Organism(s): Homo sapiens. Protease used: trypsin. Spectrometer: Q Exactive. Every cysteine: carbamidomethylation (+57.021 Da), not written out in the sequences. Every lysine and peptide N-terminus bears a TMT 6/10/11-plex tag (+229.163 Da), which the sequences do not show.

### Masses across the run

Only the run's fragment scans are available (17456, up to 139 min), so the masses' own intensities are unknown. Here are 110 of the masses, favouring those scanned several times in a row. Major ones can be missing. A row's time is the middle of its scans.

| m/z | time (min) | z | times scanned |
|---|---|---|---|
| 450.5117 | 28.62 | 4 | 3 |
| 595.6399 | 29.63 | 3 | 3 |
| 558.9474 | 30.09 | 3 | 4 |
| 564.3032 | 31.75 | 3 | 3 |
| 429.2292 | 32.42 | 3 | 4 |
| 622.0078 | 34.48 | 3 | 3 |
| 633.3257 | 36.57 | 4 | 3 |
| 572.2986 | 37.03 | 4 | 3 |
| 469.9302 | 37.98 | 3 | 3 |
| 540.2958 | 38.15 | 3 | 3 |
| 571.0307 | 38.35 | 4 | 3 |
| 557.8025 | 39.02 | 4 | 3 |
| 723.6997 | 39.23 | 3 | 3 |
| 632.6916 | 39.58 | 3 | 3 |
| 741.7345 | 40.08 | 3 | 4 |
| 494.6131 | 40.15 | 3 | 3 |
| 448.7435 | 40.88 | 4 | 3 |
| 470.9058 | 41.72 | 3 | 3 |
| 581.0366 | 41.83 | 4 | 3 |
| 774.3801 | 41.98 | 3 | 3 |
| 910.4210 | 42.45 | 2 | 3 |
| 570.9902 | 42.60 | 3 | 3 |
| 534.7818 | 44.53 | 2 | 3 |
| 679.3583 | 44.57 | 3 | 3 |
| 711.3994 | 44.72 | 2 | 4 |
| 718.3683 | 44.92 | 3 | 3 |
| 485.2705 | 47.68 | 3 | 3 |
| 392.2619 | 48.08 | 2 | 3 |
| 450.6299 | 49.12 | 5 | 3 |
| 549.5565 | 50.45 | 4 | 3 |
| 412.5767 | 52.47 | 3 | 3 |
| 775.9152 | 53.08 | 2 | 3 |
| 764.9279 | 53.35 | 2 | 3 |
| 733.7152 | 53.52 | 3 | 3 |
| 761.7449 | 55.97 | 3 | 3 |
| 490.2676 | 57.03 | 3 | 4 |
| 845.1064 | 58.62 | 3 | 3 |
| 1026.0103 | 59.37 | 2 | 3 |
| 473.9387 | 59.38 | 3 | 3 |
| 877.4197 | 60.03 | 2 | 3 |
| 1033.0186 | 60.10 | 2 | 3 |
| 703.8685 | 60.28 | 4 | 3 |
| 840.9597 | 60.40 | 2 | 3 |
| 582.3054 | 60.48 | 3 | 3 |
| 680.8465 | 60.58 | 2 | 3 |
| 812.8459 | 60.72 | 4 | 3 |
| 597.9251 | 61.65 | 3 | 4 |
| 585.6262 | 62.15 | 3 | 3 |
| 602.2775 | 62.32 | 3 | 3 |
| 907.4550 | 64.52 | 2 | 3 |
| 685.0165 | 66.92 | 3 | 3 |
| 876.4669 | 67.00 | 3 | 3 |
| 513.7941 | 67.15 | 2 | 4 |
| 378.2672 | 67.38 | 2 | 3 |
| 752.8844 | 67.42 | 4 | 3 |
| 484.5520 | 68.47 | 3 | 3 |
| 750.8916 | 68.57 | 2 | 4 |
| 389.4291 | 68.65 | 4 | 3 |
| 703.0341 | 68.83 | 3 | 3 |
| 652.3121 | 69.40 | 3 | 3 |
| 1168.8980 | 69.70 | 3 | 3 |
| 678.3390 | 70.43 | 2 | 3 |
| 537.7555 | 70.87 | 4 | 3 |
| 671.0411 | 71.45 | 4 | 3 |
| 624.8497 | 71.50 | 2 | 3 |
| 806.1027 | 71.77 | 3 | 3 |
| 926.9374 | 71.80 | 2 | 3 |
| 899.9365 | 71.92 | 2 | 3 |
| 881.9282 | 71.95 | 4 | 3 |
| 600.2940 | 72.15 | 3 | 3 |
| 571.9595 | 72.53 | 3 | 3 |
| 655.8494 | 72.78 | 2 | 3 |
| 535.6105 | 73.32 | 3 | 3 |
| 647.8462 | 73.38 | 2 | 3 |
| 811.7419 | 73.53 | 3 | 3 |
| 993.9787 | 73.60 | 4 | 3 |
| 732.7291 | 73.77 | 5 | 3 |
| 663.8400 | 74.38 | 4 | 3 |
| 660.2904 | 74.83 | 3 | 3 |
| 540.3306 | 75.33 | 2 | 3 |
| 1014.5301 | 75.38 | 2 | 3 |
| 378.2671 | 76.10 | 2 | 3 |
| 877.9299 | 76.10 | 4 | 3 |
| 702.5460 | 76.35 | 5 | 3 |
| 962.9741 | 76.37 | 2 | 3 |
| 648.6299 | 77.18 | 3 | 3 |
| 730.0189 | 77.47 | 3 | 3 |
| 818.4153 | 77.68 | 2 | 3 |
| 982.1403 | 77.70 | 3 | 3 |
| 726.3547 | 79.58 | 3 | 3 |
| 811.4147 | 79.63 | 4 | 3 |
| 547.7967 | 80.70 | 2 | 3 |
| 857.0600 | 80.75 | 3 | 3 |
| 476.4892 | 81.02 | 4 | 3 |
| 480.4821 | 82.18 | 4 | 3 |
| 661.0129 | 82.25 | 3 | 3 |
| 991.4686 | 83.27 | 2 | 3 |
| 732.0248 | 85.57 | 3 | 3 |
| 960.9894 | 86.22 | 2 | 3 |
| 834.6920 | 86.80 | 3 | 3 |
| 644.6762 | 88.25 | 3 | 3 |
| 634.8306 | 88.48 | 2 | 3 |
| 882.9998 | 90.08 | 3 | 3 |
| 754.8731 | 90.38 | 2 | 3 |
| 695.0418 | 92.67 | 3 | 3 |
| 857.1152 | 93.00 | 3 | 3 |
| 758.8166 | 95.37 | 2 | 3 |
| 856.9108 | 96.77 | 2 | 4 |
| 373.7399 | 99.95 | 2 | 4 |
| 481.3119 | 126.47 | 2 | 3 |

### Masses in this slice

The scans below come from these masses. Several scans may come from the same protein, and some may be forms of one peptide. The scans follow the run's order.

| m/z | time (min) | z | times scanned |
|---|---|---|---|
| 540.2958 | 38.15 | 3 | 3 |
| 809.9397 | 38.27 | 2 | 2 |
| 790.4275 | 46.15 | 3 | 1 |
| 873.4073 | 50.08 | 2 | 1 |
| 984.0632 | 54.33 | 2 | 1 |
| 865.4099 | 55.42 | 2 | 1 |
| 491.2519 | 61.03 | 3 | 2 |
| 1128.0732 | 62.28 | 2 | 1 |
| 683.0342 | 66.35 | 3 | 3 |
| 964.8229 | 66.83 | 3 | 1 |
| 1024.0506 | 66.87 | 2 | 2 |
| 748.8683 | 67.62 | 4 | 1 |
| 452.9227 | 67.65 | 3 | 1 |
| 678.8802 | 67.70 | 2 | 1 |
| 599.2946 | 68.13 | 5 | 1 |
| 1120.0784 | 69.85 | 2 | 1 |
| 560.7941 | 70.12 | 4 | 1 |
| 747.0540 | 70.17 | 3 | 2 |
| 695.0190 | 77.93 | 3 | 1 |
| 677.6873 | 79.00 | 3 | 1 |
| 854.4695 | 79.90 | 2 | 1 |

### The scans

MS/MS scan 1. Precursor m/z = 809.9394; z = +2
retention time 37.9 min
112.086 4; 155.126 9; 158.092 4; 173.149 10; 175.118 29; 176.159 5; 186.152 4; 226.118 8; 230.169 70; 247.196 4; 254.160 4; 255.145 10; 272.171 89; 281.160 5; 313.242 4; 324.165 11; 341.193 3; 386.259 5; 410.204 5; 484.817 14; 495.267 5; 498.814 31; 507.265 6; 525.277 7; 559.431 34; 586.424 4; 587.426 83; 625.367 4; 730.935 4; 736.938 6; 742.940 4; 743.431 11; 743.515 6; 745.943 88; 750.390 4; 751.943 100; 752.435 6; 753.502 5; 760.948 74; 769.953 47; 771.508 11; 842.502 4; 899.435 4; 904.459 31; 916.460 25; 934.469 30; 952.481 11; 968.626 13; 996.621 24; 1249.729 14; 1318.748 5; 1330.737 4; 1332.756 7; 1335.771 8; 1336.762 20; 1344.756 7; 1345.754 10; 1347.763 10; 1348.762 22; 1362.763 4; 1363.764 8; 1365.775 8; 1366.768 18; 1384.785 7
Assignment: KPSPQPSS[Phospho]PR
Match confidence: 98%
Protein: Cyclin-K (CCNK, O75909)
Matched peaks: imm. R-NH3 (112.086), y1-NH3 (158.092), y1 (175.118), internal PQ (226.118), whole tag (230.169), y2-H2O (254.160), y2-NH3 (255.145), y2 (272.171), y3-H3PO4 (341.193), internal PSPQ (410.204), b5++ (498.814), y5-H3PO4 (525.277), a1 (559.431), b1 (587.426), b8-H3PO4++ (625.367), a3 (743.515), y7-H3PO4 (750.390), b3-H2O (753.502), precursor-H3PO4++ (760.948), b3 (771.508), y9-H3PO4 (934.469), a5 (968.626), b5 (996.621), b8-H3PO4 (1249.729)

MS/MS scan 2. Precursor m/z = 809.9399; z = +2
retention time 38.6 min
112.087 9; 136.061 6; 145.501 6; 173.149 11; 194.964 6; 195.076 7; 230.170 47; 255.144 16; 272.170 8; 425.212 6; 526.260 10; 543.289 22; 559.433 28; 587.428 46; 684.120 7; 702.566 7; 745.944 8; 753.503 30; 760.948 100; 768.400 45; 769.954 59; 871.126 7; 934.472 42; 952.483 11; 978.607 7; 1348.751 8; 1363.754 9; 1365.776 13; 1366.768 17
Assignment: KPS[Phospho]PQPSSPR
Match confidence: 90%
Protein: Cyclin-K (CCNK, O75909)
Matched peaks: imm. R-NH3 (112.087), whole tag (230.170), y2-NH3 (255.144), y2 (272.170), y5-NH3 (526.260), y5 (543.289), a1 (559.433), b1 (587.428), b3-H3PO4 (753.503), precursor-H3PO4++ (760.948), y7 (768.400), y9-H3PO4 (934.472), b5-H3PO4 (978.607)

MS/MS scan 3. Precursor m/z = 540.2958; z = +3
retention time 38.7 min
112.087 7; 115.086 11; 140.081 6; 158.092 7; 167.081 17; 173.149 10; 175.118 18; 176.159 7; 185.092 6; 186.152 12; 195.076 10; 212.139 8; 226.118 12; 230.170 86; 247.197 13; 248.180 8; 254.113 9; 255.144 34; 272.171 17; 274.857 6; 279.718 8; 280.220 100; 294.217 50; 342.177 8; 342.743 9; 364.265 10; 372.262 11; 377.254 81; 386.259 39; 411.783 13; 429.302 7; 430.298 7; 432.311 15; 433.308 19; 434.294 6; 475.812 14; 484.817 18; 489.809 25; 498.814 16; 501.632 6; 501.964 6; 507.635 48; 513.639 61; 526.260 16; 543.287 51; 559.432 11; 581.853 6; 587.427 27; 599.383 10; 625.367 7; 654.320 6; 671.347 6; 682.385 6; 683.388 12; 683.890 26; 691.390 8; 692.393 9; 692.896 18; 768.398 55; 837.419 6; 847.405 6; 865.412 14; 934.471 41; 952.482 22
Same neutral mass as scan 2, in a different charge state and at about the same time. Shared peaks include that scan's b1, y2, y5 and y7.
Assignment: KPS[Phospho]PQPSSPR
Match confidence: 99%
Protein: Cyclin-K (CCNK, O75909)
Matched peaks: imm. R-NH3 (112.087), y1-NH3 (158.092), internal PS-H2O (167.081), y1 (175.118), internal PS (185.092), internal PQ (226.118), whole tag (230.170), y2-NH3 (255.144), y2 (272.171), b1++ (294.217), y3-NH3 (342.177), b2++ (342.743), b3-H3PO4++ (377.254), b5-H3PO4++ (489.809), precursor-H3PO4+++ (507.635), y5-NH3 (526.260), y5 (543.287), a1 (559.432), b7-H3PO4++ (581.853), b1 (587.427), b8-H3PO4++ (625.367), y6-NH3 (654.320), y6 (671.347), y7 (768.398), y8-H3PO4 (837.419), y9-H3PO4 (934.471)

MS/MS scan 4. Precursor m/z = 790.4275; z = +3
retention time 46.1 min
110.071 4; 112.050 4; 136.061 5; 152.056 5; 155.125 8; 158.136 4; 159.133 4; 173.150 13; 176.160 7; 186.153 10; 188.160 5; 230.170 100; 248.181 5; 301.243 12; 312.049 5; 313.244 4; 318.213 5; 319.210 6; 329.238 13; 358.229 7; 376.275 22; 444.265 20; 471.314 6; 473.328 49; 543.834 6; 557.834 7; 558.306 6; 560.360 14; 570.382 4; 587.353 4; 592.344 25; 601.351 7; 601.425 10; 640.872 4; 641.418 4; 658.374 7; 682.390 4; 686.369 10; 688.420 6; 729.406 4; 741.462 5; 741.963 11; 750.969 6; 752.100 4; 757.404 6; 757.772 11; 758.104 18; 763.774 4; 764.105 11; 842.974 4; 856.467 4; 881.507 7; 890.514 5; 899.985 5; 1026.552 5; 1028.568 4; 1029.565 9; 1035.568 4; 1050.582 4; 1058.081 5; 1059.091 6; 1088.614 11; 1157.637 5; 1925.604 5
Assignment: VDNQAKS[Phospho]PTTTQSPK
Match confidence: 99%
Protein: E3 ubiquitin-protein ligase TRIP12 (TRIP12, Q14669)
Matched peaks: whole tag (230.170), a1 (301.243), b1 (329.238), y1 (376.275), b2 (444.265), y2 (473.328), b6++ (557.834), b3 (558.306), y3 (560.360), b7-H3PO4++ (592.344), b8-H3PO4++ (640.872), a4 (658.374), b4 (686.369), y4 (688.420), a5 (729.406), b5 (757.404), precursor-H3PO4+++ (757.772), precursor-H3PO4+++ M+1 (758.104), b12-H3PO4++ (856.467), y6 (890.514), b13-H3PO4++ (899.985), y8 (1088.614), y9-H3PO4 (1157.637)

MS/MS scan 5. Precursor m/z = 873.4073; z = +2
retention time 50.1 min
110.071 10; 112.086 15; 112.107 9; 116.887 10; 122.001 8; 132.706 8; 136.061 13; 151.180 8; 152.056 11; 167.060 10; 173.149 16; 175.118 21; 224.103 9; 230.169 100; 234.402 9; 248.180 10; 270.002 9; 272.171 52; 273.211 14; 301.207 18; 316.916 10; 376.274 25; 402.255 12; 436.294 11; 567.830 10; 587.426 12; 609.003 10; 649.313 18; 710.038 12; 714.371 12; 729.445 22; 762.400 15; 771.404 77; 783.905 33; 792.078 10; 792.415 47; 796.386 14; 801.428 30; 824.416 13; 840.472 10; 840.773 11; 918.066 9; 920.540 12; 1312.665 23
Assignment: ATSCFPRPM[Oxidation]T[Phospho]PR
Match confidence: 99%
Protein: Nuclear mitotic apparatus protein 1 (NUMA1, Q14980)
Matched peaks: imm. R-NH3 (112.086), y1 (175.118), whole tag (230.169), y2 (272.171), a1 (273.211), b1 (301.207), b2 (402.255), b4 (649.313), b5 (796.386), precursor-H3PO4++ (824.416)

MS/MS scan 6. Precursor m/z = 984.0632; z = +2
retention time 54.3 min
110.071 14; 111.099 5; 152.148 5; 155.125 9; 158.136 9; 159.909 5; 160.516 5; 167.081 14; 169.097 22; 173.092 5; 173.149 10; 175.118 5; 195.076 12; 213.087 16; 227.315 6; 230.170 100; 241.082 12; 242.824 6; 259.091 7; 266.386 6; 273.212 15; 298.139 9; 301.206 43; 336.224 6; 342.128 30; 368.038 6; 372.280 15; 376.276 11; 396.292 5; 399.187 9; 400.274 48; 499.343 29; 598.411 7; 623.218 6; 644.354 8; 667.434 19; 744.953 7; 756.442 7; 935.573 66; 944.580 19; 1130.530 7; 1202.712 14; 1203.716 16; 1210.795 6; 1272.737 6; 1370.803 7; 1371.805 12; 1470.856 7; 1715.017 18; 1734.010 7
Assignment: AVVVS[Phospho]PKEENK
Match confidence: 99%
Protein: Cyclin-K (CCNK, O75909)
Matched peaks: whole tag (230.170), a1 (273.212), b1 (301.206), a2 (372.280), y1 (376.276), b2 (400.274), b3 (499.343), b4 (598.411), b5-H3PO4 (667.434), y6 (1202.712), y6 M+1 (1203.716), y8-H3PO4 (1370.803), y8-H3PO4 M+1 (1371.805)

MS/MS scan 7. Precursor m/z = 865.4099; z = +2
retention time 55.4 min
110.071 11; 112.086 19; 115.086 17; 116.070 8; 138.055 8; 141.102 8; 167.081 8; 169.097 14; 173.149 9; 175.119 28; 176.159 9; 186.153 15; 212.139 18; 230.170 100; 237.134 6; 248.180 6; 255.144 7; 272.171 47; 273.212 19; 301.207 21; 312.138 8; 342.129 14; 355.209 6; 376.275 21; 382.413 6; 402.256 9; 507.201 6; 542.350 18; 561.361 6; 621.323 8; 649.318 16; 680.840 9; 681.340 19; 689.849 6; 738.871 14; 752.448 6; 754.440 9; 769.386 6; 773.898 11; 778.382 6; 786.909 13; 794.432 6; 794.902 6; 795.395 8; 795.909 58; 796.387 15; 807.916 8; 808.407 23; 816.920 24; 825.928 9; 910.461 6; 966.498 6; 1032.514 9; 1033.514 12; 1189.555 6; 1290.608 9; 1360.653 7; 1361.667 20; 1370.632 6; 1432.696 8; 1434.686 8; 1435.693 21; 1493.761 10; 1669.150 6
Relative to scan 5, the neutral mass is about 15.99 Da lighter. The peaks in common include scan 5's b1, b2, b4, b5, y1 and y2.
Assignment: ATSCFPRPMT[Phospho]PR
Match confidence: 99%
Protein: Nuclear mitotic apparatus protein 1 (NUMA1, Q14980)
Matched peaks: imm. R-NH3 (112.086), y1 (175.119), whole tag (230.170), y2-NH3 (255.144), y2 (272.171), a1 (273.212), b1 (301.207), y3-H3PO4 (355.209), b2 (402.256), a4 (621.323), b4 (649.318), b10-H3PO4++ (680.840), b5-H2O (778.382), b5 (796.387), b7-NH3 (1032.514)

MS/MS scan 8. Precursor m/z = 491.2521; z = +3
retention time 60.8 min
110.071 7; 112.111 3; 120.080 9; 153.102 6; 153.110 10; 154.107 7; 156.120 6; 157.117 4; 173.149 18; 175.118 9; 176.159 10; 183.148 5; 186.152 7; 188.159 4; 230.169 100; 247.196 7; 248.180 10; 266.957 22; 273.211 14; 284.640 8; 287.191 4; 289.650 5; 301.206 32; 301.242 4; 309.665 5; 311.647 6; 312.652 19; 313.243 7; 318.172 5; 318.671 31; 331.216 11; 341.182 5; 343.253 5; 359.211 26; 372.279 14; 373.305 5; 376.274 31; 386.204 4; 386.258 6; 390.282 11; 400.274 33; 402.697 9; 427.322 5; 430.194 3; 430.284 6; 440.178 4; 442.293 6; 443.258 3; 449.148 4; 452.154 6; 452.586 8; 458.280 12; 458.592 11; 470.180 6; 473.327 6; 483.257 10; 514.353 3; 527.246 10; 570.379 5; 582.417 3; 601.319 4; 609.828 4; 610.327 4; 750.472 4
Assignment: GIPAS[Phospho]PS[Phospho]PK
Match confidence: 85%
Protein: Nascent polypeptide-associated complex subunit alpha, muscle-specific form (NACA, E9PAV3)
Matched peaks: whole tag (230.169), b1 (287.191), a2 (372.279), y1 (376.274), b2 (400.274), precursor-H3PO4+++ (458.592), y2 (473.327)

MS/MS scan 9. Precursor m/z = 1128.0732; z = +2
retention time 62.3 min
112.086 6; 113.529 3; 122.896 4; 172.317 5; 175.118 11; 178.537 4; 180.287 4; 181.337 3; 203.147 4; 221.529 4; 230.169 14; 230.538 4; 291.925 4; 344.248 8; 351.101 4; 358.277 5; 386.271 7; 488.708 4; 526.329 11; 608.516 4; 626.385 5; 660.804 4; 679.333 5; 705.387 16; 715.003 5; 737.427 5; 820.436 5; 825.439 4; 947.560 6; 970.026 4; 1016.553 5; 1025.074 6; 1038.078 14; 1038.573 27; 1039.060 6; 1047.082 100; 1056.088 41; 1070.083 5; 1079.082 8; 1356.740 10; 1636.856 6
Assignment: RAS[Phospho]M[Oxidation]QPIQIAEGTGITTR
Match confidence: 90%
Protein: Nuclear mitotic apparatus protein 1 (NUMA1, Q14980)
Matched peaks: imm. R-NH3 (112.086), y1 (175.118), whole tag (230.169), a1 (358.277), b1 (386.271), b3-H3PO4 (526.329), y7 (705.387), precursor-H3PO4++ (1079.082), y13 (1356.740)

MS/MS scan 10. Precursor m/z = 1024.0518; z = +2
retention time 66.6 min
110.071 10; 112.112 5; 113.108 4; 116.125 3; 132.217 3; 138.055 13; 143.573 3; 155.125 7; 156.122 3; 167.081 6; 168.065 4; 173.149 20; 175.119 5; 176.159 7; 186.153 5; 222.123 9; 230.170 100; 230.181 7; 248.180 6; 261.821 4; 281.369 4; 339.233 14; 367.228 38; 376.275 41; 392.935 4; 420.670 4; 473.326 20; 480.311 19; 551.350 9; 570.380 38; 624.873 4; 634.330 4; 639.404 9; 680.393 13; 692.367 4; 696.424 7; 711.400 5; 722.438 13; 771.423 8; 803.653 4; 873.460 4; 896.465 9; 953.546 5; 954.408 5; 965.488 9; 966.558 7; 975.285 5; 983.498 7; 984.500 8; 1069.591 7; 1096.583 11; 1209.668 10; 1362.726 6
Assignment: HLAESESLLTS[Phospho]PPK
Match confidence: 95%
Other contenders: HLAESESLLT[Phospho]SPPK (5%)
Positional isomers that this scan does not fully resolve.
Protein: E3 ubiquitin-protein ligase TRIP12 (TRIP12, Q14669)
Matched peaks (best match): imm. H (110.071), whole tag (230.170), a1 (339.233), b1 (367.228), y1 (376.275), y2 (473.326), b2 (480.311), b3 (551.350), y3 (570.380), y4-H3PO4 (639.404), b4 (680.393), b6 (896.465), b7-H2O (965.488), b7 (983.498), b7 M+1 (984.500), b8 (1096.583), b9 (1209.668)

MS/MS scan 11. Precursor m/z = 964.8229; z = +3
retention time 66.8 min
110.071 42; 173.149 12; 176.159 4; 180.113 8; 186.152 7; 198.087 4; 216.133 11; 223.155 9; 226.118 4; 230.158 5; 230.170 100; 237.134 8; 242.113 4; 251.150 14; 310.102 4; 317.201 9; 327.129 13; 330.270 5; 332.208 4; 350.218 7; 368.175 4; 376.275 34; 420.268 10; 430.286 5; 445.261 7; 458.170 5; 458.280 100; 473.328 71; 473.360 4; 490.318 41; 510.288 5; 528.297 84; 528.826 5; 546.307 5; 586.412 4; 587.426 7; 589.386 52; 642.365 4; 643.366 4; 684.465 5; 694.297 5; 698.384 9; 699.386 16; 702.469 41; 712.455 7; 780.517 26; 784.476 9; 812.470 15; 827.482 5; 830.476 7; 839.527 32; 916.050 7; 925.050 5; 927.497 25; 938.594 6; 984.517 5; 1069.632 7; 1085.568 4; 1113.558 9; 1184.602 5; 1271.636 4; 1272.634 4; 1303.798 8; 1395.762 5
Assignment: no confident match

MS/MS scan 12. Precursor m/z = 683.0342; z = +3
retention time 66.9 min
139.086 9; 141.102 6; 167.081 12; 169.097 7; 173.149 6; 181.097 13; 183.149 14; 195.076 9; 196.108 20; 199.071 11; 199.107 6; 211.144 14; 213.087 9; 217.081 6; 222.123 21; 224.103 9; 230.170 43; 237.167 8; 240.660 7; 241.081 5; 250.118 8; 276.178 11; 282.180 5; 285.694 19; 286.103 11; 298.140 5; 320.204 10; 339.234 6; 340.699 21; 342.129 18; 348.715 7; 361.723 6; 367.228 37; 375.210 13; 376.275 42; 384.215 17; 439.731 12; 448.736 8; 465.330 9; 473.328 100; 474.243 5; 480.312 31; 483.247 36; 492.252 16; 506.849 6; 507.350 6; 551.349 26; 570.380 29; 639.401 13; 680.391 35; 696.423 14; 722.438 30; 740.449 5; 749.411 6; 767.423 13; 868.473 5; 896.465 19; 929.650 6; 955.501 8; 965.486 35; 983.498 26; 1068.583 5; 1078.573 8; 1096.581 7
The same neutral mass as scan 10, in a different charge state and at about the same time. Recurring here: that scan's b3, b4, b6, b7, b8, y1, y2 and y3.
Assignment: HLAESESLLTS[Phospho]PPK
Match confidence: 98%
Protein: E3 ubiquitin-protein ligase TRIP12 (TRIP12, Q14669)
Matched peaks: internal ES-H2O (199.071), internal ES (217.081), whole tag (230.170), y2++ (237.167), b2++ (240.660), b3++ (276.178), y3++ (285.694), y4-H3PO4++ (320.204), a1 (339.234), b4++ (340.699), b1 (367.228), b5-H2O++ (375.210), y1 (376.275), b5++ (384.215), b6-H2O++ (439.731), b6++ (448.736), y2 (473.328), b2 (480.312), b7-H2O++ (483.247), b7++ (492.252), b3 (551.349), y3 (570.380), y4-H3PO4 (639.401), b4 (680.391), y5-H3PO4 (740.449), b5-H2O (749.411), b5 (767.423), a6 (868.473), b6 (896.465), a7 (955.501), b7-H2O (965.486), b7 (983.498), a8 (1068.583), b8-H2O (1078.573), b8 (1096.581)

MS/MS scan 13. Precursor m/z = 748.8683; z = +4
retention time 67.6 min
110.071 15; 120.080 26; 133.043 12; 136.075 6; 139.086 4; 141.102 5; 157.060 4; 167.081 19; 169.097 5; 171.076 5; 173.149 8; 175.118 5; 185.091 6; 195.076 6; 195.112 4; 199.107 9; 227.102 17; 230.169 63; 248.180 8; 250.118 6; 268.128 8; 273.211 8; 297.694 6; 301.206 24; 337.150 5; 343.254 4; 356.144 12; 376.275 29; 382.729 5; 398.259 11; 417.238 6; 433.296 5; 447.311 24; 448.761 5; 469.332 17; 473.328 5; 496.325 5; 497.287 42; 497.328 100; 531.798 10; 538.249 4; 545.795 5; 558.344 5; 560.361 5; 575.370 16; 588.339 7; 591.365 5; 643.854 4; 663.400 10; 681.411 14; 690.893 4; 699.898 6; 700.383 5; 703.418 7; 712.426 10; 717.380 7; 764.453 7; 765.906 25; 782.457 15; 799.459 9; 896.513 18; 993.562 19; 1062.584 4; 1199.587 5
Assignment: APVPSTCSSTFPEELS[Phospho]PPSHQAK
Match confidence: 99%
Protein: Nuclear mitotic apparatus protein 1 (NUMA1, Q14980)
Matched peaks: imm. H (110.071), imm. F (120.080), imm. C(cam) (133.043), internal PS-H2O (167.081), internal PS (185.091), internal PP (195.112), internal PE-CO (199.107), internal PE (227.102), whole tag (230.169), a1 (273.211), b1 (301.206), internal PEE (356.144), y1 (376.275), b2 (398.259), y2 (447.311), y6++ (448.761), a3 (469.332), y7++ (497.287), b3 (497.328), y8-H3PO4++ (531.798), y3-NH3 (558.344), y3 (575.370), y9-H3PO4++ (588.339), b5-H2O (663.400), b5 (681.411), y4 (712.426), y11-H3PO4++ (717.380), b6-H2O (764.453), y12-H3PO4++ (765.906), b6 (782.457), y5 (799.459), y6 (896.513), y7 (993.562), y8-H3PO4 (1062.584), b10-H2O (1199.587)

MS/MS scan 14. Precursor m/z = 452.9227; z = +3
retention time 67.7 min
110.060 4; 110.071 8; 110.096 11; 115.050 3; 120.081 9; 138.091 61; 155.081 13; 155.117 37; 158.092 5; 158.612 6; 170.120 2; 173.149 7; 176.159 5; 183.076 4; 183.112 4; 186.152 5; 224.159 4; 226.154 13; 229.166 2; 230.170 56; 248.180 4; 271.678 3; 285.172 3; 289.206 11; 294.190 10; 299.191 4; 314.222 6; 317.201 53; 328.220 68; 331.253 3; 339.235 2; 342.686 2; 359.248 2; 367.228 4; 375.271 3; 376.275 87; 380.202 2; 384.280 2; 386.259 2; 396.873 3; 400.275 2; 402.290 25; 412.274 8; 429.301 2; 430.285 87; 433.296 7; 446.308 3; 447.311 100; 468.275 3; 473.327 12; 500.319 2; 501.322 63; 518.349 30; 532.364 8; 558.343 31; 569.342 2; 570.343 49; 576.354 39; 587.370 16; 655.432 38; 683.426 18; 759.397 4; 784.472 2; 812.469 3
Assignment: SLAS[Phospho]IEAK
Match confidence: 99%
Protein: Protein ITPRID2 (ITPRID2, P28290)
Matched peaks: y2++ (224.159), whole tag (230.170), a1 (289.206), b1 (317.201), y1-NH3 (359.248), y1 (376.275), a2 (402.290), b2-H2O (412.274), y2-H2O (429.301), b2 (430.285), y2 (447.311), a3 (473.327), b3 (501.322), y3-H2O (558.343), b4-H3PO4 (570.343), y3 (576.354), b5-H3PO4 (683.426), b6-H3PO4 (812.469)

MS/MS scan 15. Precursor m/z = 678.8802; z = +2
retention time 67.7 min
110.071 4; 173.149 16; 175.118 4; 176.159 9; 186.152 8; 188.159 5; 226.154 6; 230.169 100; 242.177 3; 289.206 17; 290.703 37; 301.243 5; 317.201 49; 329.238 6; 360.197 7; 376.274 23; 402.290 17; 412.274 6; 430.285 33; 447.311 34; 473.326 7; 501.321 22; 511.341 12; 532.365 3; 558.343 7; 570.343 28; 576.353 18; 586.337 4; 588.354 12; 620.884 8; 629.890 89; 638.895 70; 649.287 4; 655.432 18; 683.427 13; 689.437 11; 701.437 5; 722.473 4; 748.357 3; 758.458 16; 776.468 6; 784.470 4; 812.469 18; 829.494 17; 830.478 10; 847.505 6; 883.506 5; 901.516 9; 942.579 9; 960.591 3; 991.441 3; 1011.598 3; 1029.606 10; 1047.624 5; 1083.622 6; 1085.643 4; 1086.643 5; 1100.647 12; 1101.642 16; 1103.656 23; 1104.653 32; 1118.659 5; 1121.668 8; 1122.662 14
The same neutral mass as scan 14, at another charge and at about the same time. Shared peaks include scan 14's b1, b2, b3, y1, y2 and y3.
Assignment: SLAS[Phospho]IEAK
Match confidence: 99%
Protein: Protein ITPRID2 (ITPRID2, P28290)
Matched peaks: whole tag (230.169), a1 (289.206), b1 (317.201), y1 (376.274), a2 (402.290), b2-H2O (412.274), b2 (430.285), y2 (447.311), a3 (473.326), b3 (501.321), y3-H2O (558.343), b4-H3PO4 (570.343), y3 (576.353), precursor-H3PO4++ (629.890), b5-H3PO4 (683.427), y4 (689.437), y5-H3PO4 (758.458), b6-H3PO4 (812.469), y6-H3PO4 (829.494), b7-H3PO4 (883.506), y7-H3PO4 (942.579)

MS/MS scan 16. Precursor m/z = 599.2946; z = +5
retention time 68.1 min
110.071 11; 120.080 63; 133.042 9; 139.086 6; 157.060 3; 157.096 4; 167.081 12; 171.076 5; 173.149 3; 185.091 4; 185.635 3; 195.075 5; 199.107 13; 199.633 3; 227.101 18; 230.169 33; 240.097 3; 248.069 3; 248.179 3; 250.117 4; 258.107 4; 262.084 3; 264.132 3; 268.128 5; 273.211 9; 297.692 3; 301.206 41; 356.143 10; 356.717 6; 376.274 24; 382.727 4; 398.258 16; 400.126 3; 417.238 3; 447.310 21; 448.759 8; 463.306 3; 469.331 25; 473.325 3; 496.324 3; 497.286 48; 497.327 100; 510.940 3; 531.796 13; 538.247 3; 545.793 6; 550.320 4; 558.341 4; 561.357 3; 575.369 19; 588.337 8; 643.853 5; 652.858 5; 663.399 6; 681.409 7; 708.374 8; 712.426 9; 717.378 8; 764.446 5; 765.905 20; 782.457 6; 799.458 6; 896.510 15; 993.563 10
The same neutral mass as scan 13, in a different charge state. Shared peaks include scan 13's y2, y3, y4, y5, y6, y6++, y7 and y7++.
Assignment: APVPSTCSSTFPEELS[Phospho]PPSHQAK
Match confidence: 99%
Protein: Nuclear mitotic apparatus protein 1 (NUMA1, Q14980)
Matched peaks: imm. H (110.071), imm. F (120.080), imm. C(cam) (133.042), internal PS-CO (157.096), internal PS-H2O (167.081), internal PS (185.091), internal PE-CO (199.107), internal PE (227.101), whole tag (230.169), internal CS (248.069), internal TC (262.084), a1 (273.211), b1 (301.206), internal PEE (356.143), y4++ (356.717), y1 (376.274), b2 (398.258), y2 (447.310), y6++ (448.759), a3 (469.331), y7++ (497.286), b3 (497.327), y8-H3PO4++ (531.796), y3-NH3 (558.341), y3 (575.369), y9-H3PO4++ (588.337), y10-H3PO4++ (652.858), b5-H2O (663.399), b5 (681.409), y4 (712.426), y11-H3PO4++ (717.378), b6-H2O (764.446), y12-H3PO4++ (765.905), b6 (782.457), y5 (799.458), y6 (896.510), y7 (993.563)

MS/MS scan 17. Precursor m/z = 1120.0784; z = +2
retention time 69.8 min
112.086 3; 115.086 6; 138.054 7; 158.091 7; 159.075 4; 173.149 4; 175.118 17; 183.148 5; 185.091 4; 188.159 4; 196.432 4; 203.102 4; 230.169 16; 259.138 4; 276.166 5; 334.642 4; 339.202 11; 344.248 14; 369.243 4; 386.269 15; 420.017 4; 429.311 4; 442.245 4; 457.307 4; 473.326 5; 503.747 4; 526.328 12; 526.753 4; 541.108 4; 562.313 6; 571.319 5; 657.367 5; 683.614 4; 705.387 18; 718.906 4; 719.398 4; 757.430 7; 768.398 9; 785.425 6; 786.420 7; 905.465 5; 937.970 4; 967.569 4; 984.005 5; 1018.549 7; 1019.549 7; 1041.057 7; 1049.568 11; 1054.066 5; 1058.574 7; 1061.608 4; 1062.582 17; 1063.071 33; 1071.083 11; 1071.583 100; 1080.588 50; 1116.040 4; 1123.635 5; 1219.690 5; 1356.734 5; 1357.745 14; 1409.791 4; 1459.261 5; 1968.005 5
Relative to scan 9, the neutral mass is about 15.99 Da lighter. Recurring here: that scan's b1, y1, y7 and y13.
Assignment: RAS[Phospho]MQPIQIAEGTGITTR
Match confidence: 99%
Protein: Nuclear mitotic apparatus protein 1 (NUMA1, Q14980)
Matched peaks: imm. R-NH3 (112.086), y1-NH3 (158.091), y1 (175.118), whole tag (230.169), y2-NH3 (259.138), y2 (276.166), internal QPI (339.202), b1 (386.269), a2 (429.311), b2 (457.307), b3-H3PO4 (526.328), b4-H3PO4 (657.367), y7 (705.387), b5-H3PO4 (785.425), y9 (905.465), y10 (1018.549), y10 M+1 (1019.549), precursor-H3PO4++ (1071.083), y13 (1356.734)

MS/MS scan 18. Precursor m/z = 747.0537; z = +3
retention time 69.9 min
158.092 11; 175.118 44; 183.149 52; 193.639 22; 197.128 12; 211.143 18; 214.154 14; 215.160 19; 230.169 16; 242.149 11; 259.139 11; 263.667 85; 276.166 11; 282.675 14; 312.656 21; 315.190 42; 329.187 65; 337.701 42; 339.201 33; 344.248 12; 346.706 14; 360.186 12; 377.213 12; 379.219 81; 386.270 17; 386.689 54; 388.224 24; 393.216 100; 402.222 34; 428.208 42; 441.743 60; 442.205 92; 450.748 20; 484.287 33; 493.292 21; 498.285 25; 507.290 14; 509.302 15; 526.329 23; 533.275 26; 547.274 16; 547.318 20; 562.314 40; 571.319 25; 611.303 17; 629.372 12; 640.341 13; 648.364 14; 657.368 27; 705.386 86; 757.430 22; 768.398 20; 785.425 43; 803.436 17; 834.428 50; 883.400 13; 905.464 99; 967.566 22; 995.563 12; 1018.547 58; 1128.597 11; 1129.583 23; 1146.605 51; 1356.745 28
Same neutral mass as scan 17, in a different charge state and at about the same time. Shared peaks include scan 17's b1, y1, y2, y7, y9, y10 and y13.
Assignment: RAS[Phospho]MQPIQIAEGTGITTR
Match confidence: 99%
Protein: Nuclear mitotic apparatus protein 1 (NUMA1, Q14980)
Matched peaks: y1-NH3 (158.092), y1 (175.118), internal PI-CO (183.149), b1++ (193.639), internal PI (211.143), internal IQ-CO (214.154), whole tag (230.169), internal IQ (242.149), y2-NH3 (259.139), b3-H3PO4++ (263.667), y2 (276.166), b3++ (312.656), b4-H3PO4++ (329.187), internal QPI (339.201), y3-NH3 (360.186), y3 (377.213), b1 (386.270), b5-H3PO4++ (393.216), b6-H3PO4++ (441.743), b5++ (442.205), b7-H3PO4++ (498.285), b3-H3PO4 (526.329), b7++ (547.274), y5 (547.318), b8-H3PO4++ (562.314), b8++ (611.303), y6 (648.364), b4-H3PO4 (657.368), y7 (705.386), b5-H3PO4 (785.425), y8 (834.428), b5 (883.400), y9 (905.464), b7-H3PO4 (995.563), y10 (1018.547), y11-H2O (1128.597), y11-NH3 (1129.583), y11 (1146.605), y13 (1356.745)

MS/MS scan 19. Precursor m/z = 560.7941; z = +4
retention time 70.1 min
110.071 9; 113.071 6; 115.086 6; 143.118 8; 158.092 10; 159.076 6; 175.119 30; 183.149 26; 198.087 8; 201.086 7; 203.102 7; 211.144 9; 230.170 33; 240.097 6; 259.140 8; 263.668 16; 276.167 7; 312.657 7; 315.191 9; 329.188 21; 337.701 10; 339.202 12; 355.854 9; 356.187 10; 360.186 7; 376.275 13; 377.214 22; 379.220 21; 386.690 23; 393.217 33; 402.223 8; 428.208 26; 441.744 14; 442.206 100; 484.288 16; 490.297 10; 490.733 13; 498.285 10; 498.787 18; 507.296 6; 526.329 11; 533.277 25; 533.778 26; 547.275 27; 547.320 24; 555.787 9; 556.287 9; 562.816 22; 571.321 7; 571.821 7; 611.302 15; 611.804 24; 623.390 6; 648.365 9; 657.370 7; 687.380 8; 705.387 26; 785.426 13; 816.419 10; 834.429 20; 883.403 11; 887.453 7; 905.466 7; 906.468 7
Assignment: RAS[Phospho]MQPIQIAEGTGITTR at M+1
Match confidence: 99%
Protein: Nuclear mitotic apparatus protein 1 (NUMA1, Q14980)
Matched peaks: y1-NH3 (158.092), internal GT (159.076), y1 (175.119), internal PI-CO (183.149), internal AE (201.086), internal TT (203.102), internal PI (211.144), whole tag (230.170), y2-NH3 (259.140), b3-H3PO4++ (263.668), y2 (276.167), b3++ (312.657), b4-H3PO4++ (329.188), internal QPI (339.202), y3-NH3 (360.186), y3 (377.214), b5-H3PO4++ (393.217), b6-H3PO4++ (441.744), b5++ (442.206), y4 (490.297), b6++ (490.733), b7-H3PO4++ (498.285), b7-H3PO4++ M+1 (498.787), b3-H3PO4 (526.329), b7++ (547.275), y5 (547.320), precursor-NH3++++ (556.287), b8++ (611.302), b8++ M+1 (611.804), y6 (648.365), b4-H3PO4 (657.370), y7-H2O (687.380), y7 (705.387), b5-H3PO4 (785.426), y8-H2O (816.419), y8 (834.429), b5 (883.403), y9-H2O (887.453), y9 (905.466), y9 M+1 (906.468)

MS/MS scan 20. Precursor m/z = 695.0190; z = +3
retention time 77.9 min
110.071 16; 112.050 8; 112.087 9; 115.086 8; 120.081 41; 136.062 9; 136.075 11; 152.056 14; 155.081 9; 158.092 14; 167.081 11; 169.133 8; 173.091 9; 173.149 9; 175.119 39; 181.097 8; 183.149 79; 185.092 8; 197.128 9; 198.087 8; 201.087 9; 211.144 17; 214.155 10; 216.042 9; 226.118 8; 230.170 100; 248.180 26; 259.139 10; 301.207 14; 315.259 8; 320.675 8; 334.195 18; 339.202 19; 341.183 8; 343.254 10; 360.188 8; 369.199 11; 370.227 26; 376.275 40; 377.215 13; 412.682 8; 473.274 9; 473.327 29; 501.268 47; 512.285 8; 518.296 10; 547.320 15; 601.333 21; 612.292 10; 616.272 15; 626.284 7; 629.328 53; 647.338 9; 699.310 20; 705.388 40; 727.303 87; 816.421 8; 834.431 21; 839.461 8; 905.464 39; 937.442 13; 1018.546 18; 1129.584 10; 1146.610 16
Against scan 18, the neutral mass is about 156.10 Da lighter. Shared peaks include scan 18's y1, y3, y5, y7, y8, y9, y10 and y11. Moved by the same mass: scan 18's b5 to 727.303 (b4 here).
Assignment: AS[Phospho]MQPIQIAEGTGITTR
Match confidence: 99%
Protein: Nuclear mitotic apparatus protein 1 (NUMA1, Q14980)
Matched peaks: imm. R-NH3 (112.087), y1-NH3 (158.092), internal AE-CO (173.091), y1 (175.119), internal PI-CO (183.149), internal AE (201.087), internal PI (211.144), internal QP (226.118), whole tag (230.170), y2-NH3 (259.139), b1 (301.207), internal QPI (339.202), y3-NH3 (360.188), b2-H3PO4 (370.227), y3 (377.215), y4-NH3 (473.274), b3-H3PO4 (501.268), y5 (547.320), b4-H3PO4 (629.328), a4 (699.310), y7 (705.388), b4 (727.303), y8-H2O (816.421), y8 (834.431), b6-H3PO4 (839.461), y9 (905.464), b6 (937.442), y10 (1018.546), y11-NH3 (1129.584), y11 (1146.610)

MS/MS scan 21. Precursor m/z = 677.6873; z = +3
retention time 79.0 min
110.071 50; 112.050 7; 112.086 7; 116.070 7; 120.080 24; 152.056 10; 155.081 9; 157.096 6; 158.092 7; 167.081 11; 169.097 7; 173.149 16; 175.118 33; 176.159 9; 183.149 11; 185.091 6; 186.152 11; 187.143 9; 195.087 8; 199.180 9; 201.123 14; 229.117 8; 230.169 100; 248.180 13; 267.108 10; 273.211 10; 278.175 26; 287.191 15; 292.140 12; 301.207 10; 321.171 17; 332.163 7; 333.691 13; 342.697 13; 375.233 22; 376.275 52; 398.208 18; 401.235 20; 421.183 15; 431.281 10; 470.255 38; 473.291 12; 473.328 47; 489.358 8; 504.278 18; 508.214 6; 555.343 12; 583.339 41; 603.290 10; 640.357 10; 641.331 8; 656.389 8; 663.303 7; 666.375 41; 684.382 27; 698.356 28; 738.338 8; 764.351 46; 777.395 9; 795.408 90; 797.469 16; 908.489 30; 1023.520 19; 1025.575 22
Assignment: GNS[Phospho]LTLIDLPGHESLR
Match confidence: 99%
Protein: Signal recognition particle receptor subunit beta (SRPRB, Q9Y5M8)
Matched peaks: imm. H (110.071), imm. R-NH3 (112.086), internal PG (155.081), y1-NH3 (158.092), y1 (175.118), internal GH (195.087), internal SL (201.123), internal ID (229.117), whole tag (230.169), internal HE (267.108), b1 (287.191), internal PGH (292.140), y5++ (321.171), y3 (375.233), y7++ (398.208), b2 (401.235), internal PGHE (421.183), b3-H3PO4 (470.255), y4 (504.278), internal PGHES (508.214), b4-H3PO4 (583.339), y5 (641.331), b4-H2O (663.303), b5-H3PO4 (684.382), y6 (698.356), b5-H2O (764.351), y7-H2O (777.395), y7 (795.408), b6-H3PO4 (797.469), y8 (908.489), y9 (1023.520), b8-H3PO4 (1025.575)

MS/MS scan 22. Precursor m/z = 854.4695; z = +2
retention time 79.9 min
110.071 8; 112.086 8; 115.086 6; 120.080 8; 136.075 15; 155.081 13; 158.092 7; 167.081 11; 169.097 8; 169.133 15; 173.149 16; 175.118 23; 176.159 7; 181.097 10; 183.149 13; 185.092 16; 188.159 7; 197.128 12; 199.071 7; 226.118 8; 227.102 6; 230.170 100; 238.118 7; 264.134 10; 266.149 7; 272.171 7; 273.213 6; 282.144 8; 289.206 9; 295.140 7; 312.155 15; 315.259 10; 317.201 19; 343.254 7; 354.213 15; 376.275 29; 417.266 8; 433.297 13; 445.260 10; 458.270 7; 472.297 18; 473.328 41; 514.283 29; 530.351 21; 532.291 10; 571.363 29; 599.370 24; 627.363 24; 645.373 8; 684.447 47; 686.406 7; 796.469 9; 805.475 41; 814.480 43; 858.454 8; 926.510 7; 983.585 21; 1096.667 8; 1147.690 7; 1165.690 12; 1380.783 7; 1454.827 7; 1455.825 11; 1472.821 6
Assignment: SQS[Phospho]LPTTLLSPVR
Match confidence: 90%
Protein: Protein ITPRID2 (ITPRID2, P28290)
Matched peaks: imm. R-NH3 (112.086), y1-NH3 (158.092), y1 (175.118), whole tag (230.170), a1 (289.206), b1 (317.201), y3-NH3 (354.213), a2 (417.266), b2 (445.260), y4 (458.270), b3-H3PO4 (514.283), b4-H3PO4 (627.363), precursor-H3PO4++ (805.475), b7-H3PO4 (926.510), y9 (983.585), y10 (1096.667), y11-H3PO4 (1165.690)

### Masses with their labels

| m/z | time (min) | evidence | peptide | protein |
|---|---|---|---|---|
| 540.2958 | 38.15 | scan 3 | KPS[Phospho]PQPSSPR | CCNK |
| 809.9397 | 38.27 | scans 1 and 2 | KPSPQPSS[Phospho]PR | CCNK |
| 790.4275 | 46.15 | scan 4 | VDNQAKS[Phospho]PTTTQSPK | TRIP12 |
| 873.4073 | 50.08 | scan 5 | ATSCFPRPM[Oxidation]T[Phospho]PR | NUMA1 |
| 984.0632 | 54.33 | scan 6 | AVVVS[Phospho]PKEENK | CCNK |
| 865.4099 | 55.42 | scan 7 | ATSCFPRPMT[Phospho]PR | NUMA1 |
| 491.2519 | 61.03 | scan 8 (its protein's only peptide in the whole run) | GIPAS[Phospho]PS[Phospho]PK | NACA (rests on one peptide) |
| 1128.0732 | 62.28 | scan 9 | RAS[Phospho]M[Oxidation]QPIQIAEGTGITTR | NUMA1 |
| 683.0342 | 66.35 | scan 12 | HLAESESLLTS[Phospho]PPK | TRIP12 |
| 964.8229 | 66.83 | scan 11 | unknown | - |
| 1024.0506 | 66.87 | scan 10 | HLAESESLLTS[Phospho]PPK (site uncertain) | TRIP12 |
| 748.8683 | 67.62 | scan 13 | APVPSTCSSTFPEELS[Phospho]PPSHQAK | NUMA1 |
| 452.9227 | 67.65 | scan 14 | SLAS[Phospho]IEAK | ITPRID2 |
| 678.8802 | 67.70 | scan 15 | SLAS[Phospho]IEAK | ITPRID2 |
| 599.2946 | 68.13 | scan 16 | APVPSTCSSTFPEELS[Phospho]PPSHQAK | NUMA1 |
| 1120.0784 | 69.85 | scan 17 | RAS[Phospho]MQPIQIAEGTGITTR | NUMA1 |
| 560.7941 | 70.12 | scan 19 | RAS[Phospho]MQPIQIAEGTGITTR at M+1 | NUMA1 |
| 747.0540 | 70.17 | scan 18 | RAS[Phospho]MQPIQIAEGTGITTR | NUMA1 |
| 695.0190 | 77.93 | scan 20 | AS[Phospho]MQPIQIAEGTGITTR | NUMA1 |
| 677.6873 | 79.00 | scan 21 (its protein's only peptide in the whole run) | GNS[Phospho]LTLIDLPGHESLR | SRPRB (rests on one peptide) |
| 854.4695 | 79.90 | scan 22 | SQS[Phospho]LPTTLLSPVR | ITPRID2 |

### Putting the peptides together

- Scans 1, 2, 3 and 6: 2 peptides of Cyclin-K (CCNK, O75909). These scans cover residues 322-331 and 336-346 of its 580 residues.
- Scans 4, 10 and 12: 2 peptides of E3 ubiquitin-protein ligase TRIP12 (TRIP12, Q14669). These scans cover residues 932-945 and 1024-1038 of its 1992 residues.
- Scans 5, 7, 9, 13, 16, 17, 18, 19 and 20: 4 peptides of Nuclear mitotic apparatus protein 1 (NUMA1, Q14980). These scans cover residues 154-176, 1967-1984 and 2006-2017 of its 2115 residues.
- Scans 14, 15 and 22: 2 peptides of Protein ITPRID2 (ITPRID2, P28290). These scans cover residues 665-672 and 737-749 of its 1259 residues.